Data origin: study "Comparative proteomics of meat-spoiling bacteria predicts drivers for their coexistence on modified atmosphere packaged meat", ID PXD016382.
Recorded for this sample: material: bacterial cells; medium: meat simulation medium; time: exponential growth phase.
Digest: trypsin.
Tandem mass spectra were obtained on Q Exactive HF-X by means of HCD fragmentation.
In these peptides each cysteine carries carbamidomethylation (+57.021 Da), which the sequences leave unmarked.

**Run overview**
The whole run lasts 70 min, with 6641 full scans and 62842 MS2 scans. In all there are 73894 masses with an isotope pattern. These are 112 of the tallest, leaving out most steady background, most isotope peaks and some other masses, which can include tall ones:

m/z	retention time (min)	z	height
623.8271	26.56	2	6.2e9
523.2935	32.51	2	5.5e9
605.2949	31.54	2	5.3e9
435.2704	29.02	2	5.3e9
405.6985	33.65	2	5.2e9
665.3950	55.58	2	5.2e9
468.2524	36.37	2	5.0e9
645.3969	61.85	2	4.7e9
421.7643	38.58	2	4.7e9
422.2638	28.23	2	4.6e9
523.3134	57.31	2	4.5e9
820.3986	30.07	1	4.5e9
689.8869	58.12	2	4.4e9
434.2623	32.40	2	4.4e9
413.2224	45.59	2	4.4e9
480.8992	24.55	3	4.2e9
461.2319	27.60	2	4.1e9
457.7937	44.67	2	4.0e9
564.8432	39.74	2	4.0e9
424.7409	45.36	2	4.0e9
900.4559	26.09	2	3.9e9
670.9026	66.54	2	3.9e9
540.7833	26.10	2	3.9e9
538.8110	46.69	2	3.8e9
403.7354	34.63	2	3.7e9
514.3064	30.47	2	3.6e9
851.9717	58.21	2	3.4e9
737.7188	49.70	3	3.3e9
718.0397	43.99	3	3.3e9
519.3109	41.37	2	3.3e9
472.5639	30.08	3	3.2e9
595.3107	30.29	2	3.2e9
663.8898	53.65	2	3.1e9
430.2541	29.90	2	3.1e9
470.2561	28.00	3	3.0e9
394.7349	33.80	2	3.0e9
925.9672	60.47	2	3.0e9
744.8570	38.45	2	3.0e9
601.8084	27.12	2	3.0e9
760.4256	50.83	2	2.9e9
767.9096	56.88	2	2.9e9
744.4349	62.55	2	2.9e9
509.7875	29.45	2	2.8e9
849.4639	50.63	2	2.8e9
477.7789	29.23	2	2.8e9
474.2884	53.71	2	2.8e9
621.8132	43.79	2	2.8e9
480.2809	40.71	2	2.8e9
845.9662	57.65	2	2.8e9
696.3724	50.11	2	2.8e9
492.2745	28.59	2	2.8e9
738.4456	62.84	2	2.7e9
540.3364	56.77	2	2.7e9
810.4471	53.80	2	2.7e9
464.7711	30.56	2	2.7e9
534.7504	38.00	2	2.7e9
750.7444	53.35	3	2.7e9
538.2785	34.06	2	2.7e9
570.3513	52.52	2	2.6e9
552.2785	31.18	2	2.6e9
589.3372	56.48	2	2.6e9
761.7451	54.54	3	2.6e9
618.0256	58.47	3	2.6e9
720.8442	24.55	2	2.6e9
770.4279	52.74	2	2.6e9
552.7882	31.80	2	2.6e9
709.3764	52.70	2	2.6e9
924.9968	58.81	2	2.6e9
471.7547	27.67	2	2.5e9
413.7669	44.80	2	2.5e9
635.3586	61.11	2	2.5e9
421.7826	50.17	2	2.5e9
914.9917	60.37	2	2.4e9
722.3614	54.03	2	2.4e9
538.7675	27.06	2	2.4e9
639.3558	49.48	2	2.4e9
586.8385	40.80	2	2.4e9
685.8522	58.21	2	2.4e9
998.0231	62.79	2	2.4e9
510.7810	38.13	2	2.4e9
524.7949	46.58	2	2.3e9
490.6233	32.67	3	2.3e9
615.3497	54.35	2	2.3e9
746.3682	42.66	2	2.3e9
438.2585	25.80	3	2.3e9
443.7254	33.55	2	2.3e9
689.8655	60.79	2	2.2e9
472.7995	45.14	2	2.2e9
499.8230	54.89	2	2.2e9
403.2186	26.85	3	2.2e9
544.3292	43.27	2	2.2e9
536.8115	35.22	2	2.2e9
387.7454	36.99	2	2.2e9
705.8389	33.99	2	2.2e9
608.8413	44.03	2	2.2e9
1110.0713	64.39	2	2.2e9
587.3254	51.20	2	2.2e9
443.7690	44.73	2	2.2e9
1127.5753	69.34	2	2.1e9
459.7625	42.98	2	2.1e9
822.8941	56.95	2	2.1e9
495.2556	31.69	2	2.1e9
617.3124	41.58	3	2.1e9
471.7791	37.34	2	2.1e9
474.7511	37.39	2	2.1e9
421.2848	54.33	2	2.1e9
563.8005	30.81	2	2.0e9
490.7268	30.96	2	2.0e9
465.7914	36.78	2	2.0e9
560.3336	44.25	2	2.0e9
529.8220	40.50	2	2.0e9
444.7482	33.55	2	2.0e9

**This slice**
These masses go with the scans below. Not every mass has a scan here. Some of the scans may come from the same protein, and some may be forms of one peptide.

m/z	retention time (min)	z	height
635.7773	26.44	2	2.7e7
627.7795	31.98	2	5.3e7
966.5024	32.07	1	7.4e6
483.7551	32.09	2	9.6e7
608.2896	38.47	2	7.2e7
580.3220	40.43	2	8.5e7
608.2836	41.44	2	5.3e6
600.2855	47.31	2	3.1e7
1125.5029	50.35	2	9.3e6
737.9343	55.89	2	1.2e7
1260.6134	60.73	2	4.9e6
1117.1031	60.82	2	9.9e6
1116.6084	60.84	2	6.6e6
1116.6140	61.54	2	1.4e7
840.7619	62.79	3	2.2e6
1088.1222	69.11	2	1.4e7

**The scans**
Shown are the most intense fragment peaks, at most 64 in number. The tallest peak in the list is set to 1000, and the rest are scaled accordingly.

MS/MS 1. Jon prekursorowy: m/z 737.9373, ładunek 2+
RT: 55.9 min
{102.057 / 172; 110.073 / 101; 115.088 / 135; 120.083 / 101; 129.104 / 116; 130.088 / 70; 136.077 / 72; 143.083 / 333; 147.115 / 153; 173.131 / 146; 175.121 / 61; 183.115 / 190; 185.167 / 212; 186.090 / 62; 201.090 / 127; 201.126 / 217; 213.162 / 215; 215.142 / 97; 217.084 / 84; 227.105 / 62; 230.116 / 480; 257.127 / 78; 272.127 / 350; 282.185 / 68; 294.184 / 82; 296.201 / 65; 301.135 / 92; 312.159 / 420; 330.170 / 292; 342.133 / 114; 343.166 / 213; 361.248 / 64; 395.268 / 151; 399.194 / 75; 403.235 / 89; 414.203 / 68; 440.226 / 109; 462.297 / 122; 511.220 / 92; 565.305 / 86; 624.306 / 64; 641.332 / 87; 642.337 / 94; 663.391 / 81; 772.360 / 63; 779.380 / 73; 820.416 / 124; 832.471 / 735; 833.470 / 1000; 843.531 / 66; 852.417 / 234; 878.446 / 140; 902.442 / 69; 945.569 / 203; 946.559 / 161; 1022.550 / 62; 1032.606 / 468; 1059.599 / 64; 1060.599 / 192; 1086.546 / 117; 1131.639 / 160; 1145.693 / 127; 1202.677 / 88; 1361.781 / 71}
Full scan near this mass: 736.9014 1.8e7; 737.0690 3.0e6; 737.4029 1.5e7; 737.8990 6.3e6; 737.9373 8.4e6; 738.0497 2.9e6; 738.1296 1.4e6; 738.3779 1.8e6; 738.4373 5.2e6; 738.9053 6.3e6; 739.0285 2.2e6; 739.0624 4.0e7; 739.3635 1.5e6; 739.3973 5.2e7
Candidate: ISEISIEQLTTIK, probability 90%
Peaks accounted for:
immonium E 102.057
y1-H2O 129.104
y1-NH3 130.088
y1 147.115
a2 173.131
b2-H2O 183.115
b2 201.126
b3-H2O 312.159
b3 330.170
y3 361.248
y4 462.297
y8 945.569
y9 1032.606
y10 1145.693
y12 1361.781
Probably co-isolated: AAEAANLPGLGDVFK (2+), giving b2 143.083, b3 272.127, y2 294.184, b4 343.166, b5 414.203, y5 565.305, b7 641.332, y8 832.471, y10 1059.599

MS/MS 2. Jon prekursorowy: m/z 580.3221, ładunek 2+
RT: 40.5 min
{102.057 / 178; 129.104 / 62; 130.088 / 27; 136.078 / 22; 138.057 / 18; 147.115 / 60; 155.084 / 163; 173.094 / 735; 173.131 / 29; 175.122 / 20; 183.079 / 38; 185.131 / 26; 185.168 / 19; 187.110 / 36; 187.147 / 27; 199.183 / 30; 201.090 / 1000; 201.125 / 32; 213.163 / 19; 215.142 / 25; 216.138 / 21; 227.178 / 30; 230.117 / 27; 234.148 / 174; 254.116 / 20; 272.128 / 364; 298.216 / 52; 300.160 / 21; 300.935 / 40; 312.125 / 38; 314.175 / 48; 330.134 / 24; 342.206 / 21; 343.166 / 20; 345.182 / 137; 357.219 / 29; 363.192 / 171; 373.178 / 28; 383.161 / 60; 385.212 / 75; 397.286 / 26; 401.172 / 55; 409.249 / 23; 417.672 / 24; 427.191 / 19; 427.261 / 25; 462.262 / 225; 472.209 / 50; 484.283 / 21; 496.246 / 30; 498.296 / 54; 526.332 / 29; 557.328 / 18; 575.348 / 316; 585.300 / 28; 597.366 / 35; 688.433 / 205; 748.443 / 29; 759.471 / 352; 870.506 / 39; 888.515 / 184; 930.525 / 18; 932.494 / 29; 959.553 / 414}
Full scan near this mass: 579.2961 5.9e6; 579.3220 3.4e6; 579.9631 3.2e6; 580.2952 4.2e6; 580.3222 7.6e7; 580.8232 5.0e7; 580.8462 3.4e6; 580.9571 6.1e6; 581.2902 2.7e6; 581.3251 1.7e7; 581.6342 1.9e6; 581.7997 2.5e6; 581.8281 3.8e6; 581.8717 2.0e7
Candidate: AEAEAILVESK, probability 99%
Peaks accounted for:
immonium E 102.057
y1-H2O 129.104
y1-NH3 130.088
y1 147.115
a2 173.094
b2-H2O 183.079
int. AI 185.131
int. LV-CO 185.168
int. IL-CO 199.183
b2 201.090
int. LV 213.163
y2-H2O 216.138
int. IL 227.178
y2 234.148
b3-H2O 254.116
b3 272.128
int. AIL 298.216
int. EAE-H2O 312.125
int. EAI 314.175
int. EAE 330.134
int. LVE 342.206
y3-H2O 345.182
y3 363.192
a4 373.178
b4-H2O 383.161
int. AEAI 385.212
int. AILV 397.286
b4 401.172
int. EAIL 427.261
y4 462.262
b5 472.209
y5 575.348
b6 585.300
y6 688.433
y7 759.471
y8-H2O 870.506
y8 888.515
y9 959.553

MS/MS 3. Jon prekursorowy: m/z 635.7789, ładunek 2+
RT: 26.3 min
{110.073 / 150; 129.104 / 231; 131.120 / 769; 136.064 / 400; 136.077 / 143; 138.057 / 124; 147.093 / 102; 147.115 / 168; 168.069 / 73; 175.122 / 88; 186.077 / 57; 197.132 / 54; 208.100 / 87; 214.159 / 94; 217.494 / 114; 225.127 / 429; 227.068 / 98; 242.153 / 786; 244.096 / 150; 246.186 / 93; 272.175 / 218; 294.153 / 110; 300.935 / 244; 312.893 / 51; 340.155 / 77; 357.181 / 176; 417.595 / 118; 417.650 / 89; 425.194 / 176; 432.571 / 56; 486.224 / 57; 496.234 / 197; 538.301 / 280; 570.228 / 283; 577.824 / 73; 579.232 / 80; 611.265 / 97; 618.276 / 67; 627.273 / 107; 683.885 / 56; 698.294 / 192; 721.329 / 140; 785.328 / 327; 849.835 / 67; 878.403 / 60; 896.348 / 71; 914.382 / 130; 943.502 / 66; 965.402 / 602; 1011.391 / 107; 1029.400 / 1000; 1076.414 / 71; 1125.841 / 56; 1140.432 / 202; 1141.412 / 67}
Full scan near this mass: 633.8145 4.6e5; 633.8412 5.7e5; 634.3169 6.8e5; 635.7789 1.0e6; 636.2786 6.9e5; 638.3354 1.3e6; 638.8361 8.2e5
Candidate: LQDESSDAMM(+15.99)K, probability 95%; alternatively LQDESSDAM(+15.99)MK, probability 5%
These differ only in where the modification sits.
Peaks accounted for, taking the likeliest candidate:
y1-H2O 129.104
y1 147.115
a2 214.159
b2-NH3 225.127
b2 242.153
int. QD 244.096
y2 294.153
b3-NH3 340.155
b3 357.181
y3 425.194
b4 486.224
y4 496.234
y10-H2O++ 570.228
y10++ 579.232
y5 611.265
y6 698.294
y7-CH4SO 721.329
y7 785.328
y9-CH4SO 965.402
y9-H2O 1011.391
y9 1029.400
y10-NH3 1140.432

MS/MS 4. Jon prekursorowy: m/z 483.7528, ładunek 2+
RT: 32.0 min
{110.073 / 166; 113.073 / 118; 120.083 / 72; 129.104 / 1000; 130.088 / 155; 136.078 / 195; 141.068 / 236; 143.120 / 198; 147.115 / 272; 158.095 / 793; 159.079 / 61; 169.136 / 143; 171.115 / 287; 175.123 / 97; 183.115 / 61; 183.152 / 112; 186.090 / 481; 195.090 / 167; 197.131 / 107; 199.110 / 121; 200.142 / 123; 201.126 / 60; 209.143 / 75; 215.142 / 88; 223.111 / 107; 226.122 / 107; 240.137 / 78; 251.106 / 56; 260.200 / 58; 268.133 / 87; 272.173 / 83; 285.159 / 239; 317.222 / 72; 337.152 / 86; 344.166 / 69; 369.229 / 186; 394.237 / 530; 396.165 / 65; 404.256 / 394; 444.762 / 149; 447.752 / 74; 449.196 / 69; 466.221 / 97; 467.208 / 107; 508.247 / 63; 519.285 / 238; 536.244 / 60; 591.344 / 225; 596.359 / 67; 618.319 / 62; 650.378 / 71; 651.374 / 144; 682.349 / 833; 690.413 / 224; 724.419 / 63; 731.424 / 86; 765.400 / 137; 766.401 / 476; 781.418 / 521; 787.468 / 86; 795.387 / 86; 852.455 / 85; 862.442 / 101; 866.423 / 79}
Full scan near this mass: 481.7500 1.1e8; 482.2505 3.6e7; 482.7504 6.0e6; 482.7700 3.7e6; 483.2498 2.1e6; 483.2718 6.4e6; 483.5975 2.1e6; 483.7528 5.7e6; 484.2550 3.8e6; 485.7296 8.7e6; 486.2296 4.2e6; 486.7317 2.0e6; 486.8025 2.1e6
Candidate: NAVYDSGIK, probability 99%
Peaks accounted for:
y1-H2O 129.104
y1-NH3 130.088
immonium Y 136.078
y1 147.115
a2 158.095
b2 186.090
y2 260.200
b3-NH3 268.133
b3 285.159
y3 317.222
y4 404.256
y5 519.285
y6 682.349
y7 781.418
y8 852.455

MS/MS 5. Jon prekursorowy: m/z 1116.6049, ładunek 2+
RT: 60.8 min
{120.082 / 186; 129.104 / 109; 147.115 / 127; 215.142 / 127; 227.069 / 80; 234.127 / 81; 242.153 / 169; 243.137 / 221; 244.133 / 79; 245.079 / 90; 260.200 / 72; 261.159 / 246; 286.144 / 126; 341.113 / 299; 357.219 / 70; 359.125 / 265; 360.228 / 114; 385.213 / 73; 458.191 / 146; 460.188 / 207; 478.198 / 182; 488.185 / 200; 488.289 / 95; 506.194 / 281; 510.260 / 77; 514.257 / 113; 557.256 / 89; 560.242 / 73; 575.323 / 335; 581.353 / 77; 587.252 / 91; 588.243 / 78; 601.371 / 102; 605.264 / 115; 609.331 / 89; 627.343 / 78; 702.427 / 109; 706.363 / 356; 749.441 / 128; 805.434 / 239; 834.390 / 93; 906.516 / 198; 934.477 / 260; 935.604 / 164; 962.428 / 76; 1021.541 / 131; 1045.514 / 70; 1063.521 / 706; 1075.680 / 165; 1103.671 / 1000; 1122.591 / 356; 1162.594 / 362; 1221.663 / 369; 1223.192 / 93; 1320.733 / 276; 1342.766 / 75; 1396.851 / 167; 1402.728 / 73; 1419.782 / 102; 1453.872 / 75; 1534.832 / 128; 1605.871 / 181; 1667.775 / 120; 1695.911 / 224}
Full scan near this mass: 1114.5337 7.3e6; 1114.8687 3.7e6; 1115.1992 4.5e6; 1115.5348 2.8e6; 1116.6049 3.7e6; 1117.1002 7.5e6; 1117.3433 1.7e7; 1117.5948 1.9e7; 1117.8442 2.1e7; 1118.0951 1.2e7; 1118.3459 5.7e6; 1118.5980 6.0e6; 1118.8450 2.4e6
Candidate: ELLN(+0.98)GVADVVVTDGFTGNAVLK, probability 95%
Peaks accounted for:
immonium F 120.082
y1-H2O 129.104
y1 147.115
a2 215.142
b2 243.137
y2 260.200
int. LN(+0.98)G 286.144
int. LN(+0.98)GV 385.213
b5-H2O 510.260
y6 601.371
b6-H2O 609.331
b6 627.343
y7 702.427
y9 906.516
y10 1021.541
y11 1122.591
y12 1221.663
y13 1320.733
y15 1534.832
y16 1605.871

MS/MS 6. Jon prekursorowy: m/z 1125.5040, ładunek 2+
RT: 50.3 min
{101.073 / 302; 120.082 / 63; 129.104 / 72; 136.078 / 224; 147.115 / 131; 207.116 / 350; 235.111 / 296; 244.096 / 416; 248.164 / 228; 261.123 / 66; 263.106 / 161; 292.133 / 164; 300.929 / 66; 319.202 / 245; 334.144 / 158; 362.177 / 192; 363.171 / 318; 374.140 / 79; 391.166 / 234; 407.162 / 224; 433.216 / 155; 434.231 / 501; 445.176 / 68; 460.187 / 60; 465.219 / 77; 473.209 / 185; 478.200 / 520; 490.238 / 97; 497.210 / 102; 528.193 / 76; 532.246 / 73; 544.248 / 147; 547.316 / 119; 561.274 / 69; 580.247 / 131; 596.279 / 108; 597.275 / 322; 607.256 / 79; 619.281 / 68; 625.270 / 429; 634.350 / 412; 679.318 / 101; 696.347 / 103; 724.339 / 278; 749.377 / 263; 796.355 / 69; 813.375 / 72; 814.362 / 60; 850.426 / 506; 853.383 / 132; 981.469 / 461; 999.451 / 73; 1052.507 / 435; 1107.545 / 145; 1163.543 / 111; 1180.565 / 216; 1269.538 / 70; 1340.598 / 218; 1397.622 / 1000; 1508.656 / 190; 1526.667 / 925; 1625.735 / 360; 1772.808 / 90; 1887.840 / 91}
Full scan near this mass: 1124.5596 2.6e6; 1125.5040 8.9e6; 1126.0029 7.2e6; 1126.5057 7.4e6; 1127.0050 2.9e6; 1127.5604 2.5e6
Candidate: AYQDFVEGCQAMTDSIDATK, probability 99%
Peaks accounted for:
immonium Q 101.073
immonium F 120.082
y1-H2O 129.104
immonium Y 136.078
y1 147.115
a2 207.116
b2 235.111
int. QD 244.096
y2 248.164
int. DF 263.106
int. YQ 292.133
y3 319.202
int. DFV 362.177
b3 363.171
int. QDF 391.166
int. YQD 407.162
int. FVEG 433.216
y4 434.231
b4-H2O 460.187
b4 478.200
int. QDFV 490.238
y5 547.316
a5 597.275
b5-H2O 607.256
b5 625.270
y6 634.350
a6 696.347
b6 724.339
y7 749.377
y15++ 813.375
y8 850.426
b7 853.383
y9 981.469
y18-H2O++ 999.451
y10 1052.507
y11-NH3 1163.543
y11 1180.565
b11 1269.538
y12 1340.598
y13 1397.622
y14-H2O 1508.656
y14 1526.667
y15 1625.735
y16 1772.808
y17 1887.840

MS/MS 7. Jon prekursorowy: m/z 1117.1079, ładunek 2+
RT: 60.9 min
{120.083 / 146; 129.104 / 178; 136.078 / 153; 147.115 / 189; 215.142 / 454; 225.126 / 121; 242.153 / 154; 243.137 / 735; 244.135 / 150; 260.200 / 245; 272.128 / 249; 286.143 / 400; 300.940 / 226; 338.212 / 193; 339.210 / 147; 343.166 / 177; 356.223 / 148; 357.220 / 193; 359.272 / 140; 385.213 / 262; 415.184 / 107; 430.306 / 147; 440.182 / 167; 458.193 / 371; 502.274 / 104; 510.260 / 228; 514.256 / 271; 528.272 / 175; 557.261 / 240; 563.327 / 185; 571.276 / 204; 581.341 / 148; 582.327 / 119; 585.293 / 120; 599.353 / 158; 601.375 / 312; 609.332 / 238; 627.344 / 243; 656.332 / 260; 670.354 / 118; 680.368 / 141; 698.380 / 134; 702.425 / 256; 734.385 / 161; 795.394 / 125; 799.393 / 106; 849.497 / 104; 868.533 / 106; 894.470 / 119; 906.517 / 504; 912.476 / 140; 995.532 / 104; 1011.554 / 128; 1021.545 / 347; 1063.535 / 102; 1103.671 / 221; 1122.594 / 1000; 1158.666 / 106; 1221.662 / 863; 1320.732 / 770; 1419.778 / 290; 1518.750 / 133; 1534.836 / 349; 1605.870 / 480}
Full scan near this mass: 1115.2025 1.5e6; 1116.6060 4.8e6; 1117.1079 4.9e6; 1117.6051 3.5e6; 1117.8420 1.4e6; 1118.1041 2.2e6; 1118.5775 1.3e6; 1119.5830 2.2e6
Candidate: ELLN(+0.98)GVADVVVTDGFTGNAVLK selected as M+1, probability 90%
Peaks accounted for:
immonium F 120.083
y1-H2O 129.104
y1 147.115
a2 215.142
b2-H2O 225.126
b2 243.137
y2 260.200
int. N(+0.98)GV 272.128
int. LN(+0.98)G 286.143
b3-H2O 338.212
int. N(+0.98)GVA 343.166
b3 356.223
y3 359.272
int. LN(+0.98)GV 385.213
y4 430.306
b5-H2O 510.260
b5 528.272
y6 601.375
b6-H2O 609.332
b6 627.344
b7-H2O 680.368
b7 698.380
y7 702.425
b8-H2O 795.394
y8 849.497
b9-H2O 894.470
y9 906.517
b9 912.476
y20++ 995.532
b10 1011.554
y10 1021.545
y11 1122.594
y12 1221.662
y13 1320.732
y15 1534.836
y16 1605.870

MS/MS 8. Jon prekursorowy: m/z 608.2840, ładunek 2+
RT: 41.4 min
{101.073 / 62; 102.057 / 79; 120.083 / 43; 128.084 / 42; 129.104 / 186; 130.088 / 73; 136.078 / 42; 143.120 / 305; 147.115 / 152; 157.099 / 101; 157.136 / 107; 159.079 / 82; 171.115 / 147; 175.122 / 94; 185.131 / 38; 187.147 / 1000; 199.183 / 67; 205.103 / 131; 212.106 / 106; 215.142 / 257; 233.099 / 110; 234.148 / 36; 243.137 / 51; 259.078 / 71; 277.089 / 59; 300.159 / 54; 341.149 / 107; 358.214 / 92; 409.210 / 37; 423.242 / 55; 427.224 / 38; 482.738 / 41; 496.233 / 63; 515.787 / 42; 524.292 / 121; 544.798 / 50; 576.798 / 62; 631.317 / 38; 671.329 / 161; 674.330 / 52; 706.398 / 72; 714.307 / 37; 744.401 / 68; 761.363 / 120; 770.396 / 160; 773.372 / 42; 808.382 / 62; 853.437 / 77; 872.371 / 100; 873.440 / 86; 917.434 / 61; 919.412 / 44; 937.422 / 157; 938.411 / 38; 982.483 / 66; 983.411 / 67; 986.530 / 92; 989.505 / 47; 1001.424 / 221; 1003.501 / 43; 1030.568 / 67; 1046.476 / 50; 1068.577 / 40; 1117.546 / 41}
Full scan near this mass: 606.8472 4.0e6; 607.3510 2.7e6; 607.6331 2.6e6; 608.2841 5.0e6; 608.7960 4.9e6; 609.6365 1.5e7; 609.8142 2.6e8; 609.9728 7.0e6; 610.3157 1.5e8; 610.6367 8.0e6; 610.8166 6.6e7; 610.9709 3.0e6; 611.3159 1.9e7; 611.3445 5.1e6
Candidate: TIEGTAM(+15.99)SMMK, probability 95%
Peaks accounted for:
immonium E 102.057
y1-H2O 129.104
y1-NH3 130.088
y1 147.115
a2 187.147
b2 215.142
y4 496.233
y6 714.307
y8-CH4SO 808.382
y9-CH4SO 937.422
b9 938.411
y9-H2O 983.411
y9 1001.424
Probably co-isolated: GLEM(+15.99)VM(+15.99)TTFR (2+), giving b2 171.115, y1 175.122, b3 300.159, y3 423.242, y4 524.292, y5 671.329, y6 770.396, y7 917.434, y8 1046.476

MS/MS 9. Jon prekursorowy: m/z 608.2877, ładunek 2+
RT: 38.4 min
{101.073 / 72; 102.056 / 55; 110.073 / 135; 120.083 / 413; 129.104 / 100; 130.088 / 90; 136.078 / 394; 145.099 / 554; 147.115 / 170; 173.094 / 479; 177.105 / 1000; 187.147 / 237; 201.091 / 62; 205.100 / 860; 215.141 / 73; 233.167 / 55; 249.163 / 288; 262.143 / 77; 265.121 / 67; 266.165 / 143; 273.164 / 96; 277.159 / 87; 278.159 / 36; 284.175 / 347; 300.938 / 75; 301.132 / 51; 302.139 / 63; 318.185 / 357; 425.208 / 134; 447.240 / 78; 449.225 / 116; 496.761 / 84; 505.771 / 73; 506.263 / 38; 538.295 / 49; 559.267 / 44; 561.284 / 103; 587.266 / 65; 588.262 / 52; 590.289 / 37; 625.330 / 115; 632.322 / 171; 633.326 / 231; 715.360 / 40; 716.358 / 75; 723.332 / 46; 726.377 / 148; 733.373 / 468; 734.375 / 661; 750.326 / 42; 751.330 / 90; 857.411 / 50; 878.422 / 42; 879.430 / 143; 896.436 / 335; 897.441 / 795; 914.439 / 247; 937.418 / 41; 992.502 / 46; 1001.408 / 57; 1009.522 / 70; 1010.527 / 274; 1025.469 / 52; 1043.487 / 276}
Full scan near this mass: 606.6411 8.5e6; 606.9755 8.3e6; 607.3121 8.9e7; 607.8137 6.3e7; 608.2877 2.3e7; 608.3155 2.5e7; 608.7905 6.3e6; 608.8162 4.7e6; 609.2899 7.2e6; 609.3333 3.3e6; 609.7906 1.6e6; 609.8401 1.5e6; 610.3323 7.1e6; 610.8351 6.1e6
Candidate: TIEGTAM(+15.99)SMMK, probability 40%; alternatively TIEGTAMSM(+15.99)MK, probability 30%; alternatively TIEGTAMSMM(+15.99)K, probability 15%
These differ only in where the modification sits.
Peaks accounted for, taking the likeliest candidate:
immonium E 102.056
y1-NH3 130.088
y1 147.115
a2 187.147
b2 215.141
y2 278.159
y9-CH4SO 937.418
y9 1001.408

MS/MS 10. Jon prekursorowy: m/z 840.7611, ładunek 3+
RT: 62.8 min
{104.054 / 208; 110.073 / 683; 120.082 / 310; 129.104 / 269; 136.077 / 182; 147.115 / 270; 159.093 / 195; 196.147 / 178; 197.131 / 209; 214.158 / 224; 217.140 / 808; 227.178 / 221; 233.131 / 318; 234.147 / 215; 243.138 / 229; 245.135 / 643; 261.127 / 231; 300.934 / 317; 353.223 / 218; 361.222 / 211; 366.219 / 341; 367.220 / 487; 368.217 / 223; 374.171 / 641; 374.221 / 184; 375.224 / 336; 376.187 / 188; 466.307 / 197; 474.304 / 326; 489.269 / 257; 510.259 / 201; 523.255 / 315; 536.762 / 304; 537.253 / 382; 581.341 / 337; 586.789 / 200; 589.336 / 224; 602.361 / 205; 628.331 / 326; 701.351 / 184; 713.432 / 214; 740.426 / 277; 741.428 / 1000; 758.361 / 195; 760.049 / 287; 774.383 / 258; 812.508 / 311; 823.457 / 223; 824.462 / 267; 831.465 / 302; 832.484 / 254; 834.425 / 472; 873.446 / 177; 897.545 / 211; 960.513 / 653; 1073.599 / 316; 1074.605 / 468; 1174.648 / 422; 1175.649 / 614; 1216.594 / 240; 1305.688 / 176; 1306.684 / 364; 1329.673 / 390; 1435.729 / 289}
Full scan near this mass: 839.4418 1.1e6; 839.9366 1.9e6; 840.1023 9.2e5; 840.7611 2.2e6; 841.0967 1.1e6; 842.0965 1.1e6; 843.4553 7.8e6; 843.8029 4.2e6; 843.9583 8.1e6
Candidate: QIHEMLNSHVIDDLVTYFESK selected as M+2, probability 85%
Peaks accounted for:
immonium M 104.054
immonium H 110.073
immonium F 120.082
y1-H2O 129.104
immonium Y 136.077
y1 147.115
a2 214.158
y2 234.147
y4 510.259
b9-H2O++ 536.762
b9-NH3++ 537.253
b10-NH3++ 586.789
b13-NH3++ 758.361
y6 774.383
prec-NH3+++ 834.425
y7 873.446
y10 1216.594
y11 1329.673

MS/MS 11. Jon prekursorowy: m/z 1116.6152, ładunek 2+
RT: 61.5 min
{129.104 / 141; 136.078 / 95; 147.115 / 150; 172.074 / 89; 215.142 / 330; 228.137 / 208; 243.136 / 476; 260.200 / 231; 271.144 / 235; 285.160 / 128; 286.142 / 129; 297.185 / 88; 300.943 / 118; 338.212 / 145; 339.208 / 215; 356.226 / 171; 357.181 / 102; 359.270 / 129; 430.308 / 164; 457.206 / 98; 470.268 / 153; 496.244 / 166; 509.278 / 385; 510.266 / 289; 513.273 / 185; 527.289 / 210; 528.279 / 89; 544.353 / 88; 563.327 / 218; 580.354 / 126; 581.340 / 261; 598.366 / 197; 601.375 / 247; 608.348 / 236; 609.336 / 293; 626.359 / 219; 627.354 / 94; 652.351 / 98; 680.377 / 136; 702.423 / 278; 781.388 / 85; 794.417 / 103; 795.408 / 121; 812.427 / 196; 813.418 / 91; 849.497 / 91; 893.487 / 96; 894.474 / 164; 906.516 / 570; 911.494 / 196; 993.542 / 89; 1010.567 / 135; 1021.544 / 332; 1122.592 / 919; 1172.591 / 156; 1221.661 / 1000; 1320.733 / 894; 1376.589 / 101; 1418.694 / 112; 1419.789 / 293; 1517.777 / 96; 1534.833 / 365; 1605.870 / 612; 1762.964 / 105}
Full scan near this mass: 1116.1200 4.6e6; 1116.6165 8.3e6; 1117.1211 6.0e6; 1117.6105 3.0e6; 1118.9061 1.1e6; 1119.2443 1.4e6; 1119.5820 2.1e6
Candidate: ELLNGVADVVVTDGFTGNAVLK selected as M+1, probability 99%
Peaks accounted for:
y1-H2O 129.104
y1 147.115
int. NG 172.074
a2 215.142
int. LN 228.137
b2 243.136
y2 260.200
int. NGV 271.144
int. LNG 285.160
int. VAD 286.142
b3-H2O 338.212
b3 356.226
y3 359.270
y4 430.308
b4 470.268
b5-H2O 509.278
b5-NH3 510.266
b5 527.289
y5 544.353
a6 598.366
y6 601.375
b6-H2O 608.348
b6-NH3 609.336
b6 626.359
y13-NH3++ 652.351
b7-NH3 680.377
y7 702.423
b8-H2O 794.417
b8 812.427
y8 849.497
b9-H2O 893.487
b9-NH3 894.474
y9 906.516
b9 911.494
b10-NH3 993.542
b10 1010.567
y10 1021.544
y11 1122.592
y12 1221.661
y13 1320.733
y15 1534.833
y16 1605.870

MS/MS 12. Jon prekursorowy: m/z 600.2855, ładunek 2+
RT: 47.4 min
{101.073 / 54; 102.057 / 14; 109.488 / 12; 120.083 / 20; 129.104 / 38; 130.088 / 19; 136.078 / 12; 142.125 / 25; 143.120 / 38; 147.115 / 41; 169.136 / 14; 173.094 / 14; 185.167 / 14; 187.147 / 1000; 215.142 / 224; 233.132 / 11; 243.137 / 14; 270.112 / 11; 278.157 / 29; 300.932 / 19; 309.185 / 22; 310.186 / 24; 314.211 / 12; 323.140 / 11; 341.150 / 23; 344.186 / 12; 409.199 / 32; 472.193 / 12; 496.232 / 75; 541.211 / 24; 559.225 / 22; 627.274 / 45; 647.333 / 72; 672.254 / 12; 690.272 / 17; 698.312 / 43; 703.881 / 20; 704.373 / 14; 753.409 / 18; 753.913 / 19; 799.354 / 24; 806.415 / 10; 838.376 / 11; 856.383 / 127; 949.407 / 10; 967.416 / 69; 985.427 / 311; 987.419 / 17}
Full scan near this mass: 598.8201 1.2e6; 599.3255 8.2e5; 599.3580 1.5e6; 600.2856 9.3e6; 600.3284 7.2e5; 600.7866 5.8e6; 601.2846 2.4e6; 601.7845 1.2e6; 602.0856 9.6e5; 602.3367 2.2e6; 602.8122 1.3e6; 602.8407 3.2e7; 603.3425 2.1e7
Compared with scan 8, this peptide measures about 16.00 Da lighter. The peaks in common include that scan's b2, y1 and y4. Moved by the same mass: that scan's y6 to 698.312, y9 to 985.427.
Candidate: TIEGTAMSMMK, probability 99%
Peaks accounted for:
immonium E 102.057
y1-H2O 129.104
y1-NH3 130.088
y1 147.115
int. TA 173.094
a2 187.147
b2 215.142
int. IE 243.137
y2 278.157
y6-NH3++ 341.150
b3 344.186
y3 409.199
y4 496.232
y5 627.274
y6 698.312
y7 799.354
y8-H2O 838.376
y8 856.383
y9-H2O 967.416
y9 985.427

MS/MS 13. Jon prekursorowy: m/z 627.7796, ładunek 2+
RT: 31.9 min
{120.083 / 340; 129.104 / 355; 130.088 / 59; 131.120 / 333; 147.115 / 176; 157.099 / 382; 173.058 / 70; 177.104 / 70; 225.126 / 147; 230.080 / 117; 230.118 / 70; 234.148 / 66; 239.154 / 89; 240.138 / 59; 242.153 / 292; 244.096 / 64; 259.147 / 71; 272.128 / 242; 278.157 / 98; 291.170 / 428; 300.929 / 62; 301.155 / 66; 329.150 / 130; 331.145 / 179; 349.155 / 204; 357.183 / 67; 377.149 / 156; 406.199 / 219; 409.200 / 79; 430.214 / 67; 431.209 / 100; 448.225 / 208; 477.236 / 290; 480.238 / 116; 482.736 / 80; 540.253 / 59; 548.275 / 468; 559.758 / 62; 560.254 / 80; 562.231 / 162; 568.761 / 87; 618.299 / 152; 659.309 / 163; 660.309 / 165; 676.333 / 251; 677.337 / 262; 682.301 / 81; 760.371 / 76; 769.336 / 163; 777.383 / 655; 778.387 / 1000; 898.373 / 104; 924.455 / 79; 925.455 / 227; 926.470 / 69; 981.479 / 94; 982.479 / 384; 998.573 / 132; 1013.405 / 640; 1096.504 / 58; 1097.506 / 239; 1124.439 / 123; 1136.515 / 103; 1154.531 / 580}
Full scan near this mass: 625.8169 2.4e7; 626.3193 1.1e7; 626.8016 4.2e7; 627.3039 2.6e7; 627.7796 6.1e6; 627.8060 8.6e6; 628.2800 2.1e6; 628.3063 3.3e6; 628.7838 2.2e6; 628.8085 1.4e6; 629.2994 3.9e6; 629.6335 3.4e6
Compared with scan 3, this peptide measures about 16.00 Da lighter. The peaks in common include that scan's b2, b3 and y1. Moved by the same mass: that scan's y2 to 278.157, y3 to 409.200, y4 to 480.238, y6 to 682.301, y7 to 769.336.
Candidate: LQDESSDAMMK, probability 99%
Peaks accounted for:
y1-H2O 129.104
y1-NH3 130.088
y1 147.115
b2-NH3 225.126
b2 242.153
y2 278.157
b3 357.183
y3 409.200
y4 480.238
y10-H2O++ 562.231
y6 682.301
y7 769.336
y8 898.373
y9 1013.405
y10-NH3 1124.439
Probably co-isolated: VGDGFTQAADGSK (2+), giving b2 157.099, y2 234.148, b3 272.128, y3 291.170, b4 329.150, y4 406.199, y5 477.236, y6 548.275, y7 676.333, y8 777.383, y9 924.455, y10 981.479, y11 1096.504

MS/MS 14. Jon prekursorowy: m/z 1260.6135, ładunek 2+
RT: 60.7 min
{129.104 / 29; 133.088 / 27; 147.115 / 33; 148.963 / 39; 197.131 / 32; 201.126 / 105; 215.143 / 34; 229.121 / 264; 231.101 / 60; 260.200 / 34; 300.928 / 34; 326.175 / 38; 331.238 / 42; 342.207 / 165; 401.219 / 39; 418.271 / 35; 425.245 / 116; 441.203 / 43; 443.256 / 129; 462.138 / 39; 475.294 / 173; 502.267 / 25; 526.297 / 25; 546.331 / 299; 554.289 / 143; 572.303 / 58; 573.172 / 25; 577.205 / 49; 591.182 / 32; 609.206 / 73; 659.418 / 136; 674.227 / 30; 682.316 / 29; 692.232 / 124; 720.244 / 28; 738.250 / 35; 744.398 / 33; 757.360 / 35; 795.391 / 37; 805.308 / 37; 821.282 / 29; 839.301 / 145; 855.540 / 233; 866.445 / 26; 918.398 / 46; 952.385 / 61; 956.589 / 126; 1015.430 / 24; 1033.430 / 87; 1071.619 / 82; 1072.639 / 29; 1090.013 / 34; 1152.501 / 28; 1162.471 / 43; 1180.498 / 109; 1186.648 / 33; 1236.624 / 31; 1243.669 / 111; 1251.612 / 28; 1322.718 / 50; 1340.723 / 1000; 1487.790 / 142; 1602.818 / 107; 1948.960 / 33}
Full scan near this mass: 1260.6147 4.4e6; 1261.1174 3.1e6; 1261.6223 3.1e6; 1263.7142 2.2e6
Candidate: no peptide assigned

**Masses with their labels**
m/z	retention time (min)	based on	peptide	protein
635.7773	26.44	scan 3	LQDESSDAMM(+15.99)K (site uncertain)	LXG domain-containing protein (A0AAW9JZ42)
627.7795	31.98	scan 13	LQDESSDAMMK	LXG domain-containing protein (A0AAW9JZ42)
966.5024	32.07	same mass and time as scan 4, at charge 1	NAVYDSGIK	plsX
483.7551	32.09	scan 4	NAVYDSGIK	plsX
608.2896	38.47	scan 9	TIEGTAM(+15.99)SMMK (site uncertain)	plsX
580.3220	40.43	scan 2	AEAEAILVESK	plsX
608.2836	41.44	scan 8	TIEGTAM(+15.99)SMMK	plsX
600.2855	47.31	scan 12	TIEGTAMSMMK	plsX
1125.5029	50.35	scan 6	AYQDFVEGCQAMTDSIDATK	LXG domain-containing protein (A0AAW9JZ42)
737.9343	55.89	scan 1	ISEISIEQLTTIK	LXG domain-containing protein (A0AAW9JZ42)
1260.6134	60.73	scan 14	not assigned	-
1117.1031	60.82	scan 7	ELLN(+0.98)GVADVVVTDGFTGNAVLK selected as M+1	plsX
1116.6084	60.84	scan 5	ELLN(+0.98)GVADVVVTDGFTGNAVLK	plsX
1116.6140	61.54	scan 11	ELLNGVADVVVTDGFTGNAVLK selected as M+1	plsX
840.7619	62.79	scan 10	QIHEMLNSHVIDDLVTYFESK selected as M+2	plsX
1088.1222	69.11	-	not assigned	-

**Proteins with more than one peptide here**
- Scans 1, 3, 6 and 13: 3 peptides of LXG domain-containing protein (RAK27_02910, A0AAW9JZ42). These scans cover residues 42-54, 90-109 and 123-133 of its 143 residues.
- Scans 2, 4, 5, 7, 8, 9, 10, 11 and 12: 5 peptides of Phosphate acyltransferase (plsX, A0AAW9K0L1). These scans cover residues 213-245, 249-257 and 311-342 of its 346 residues.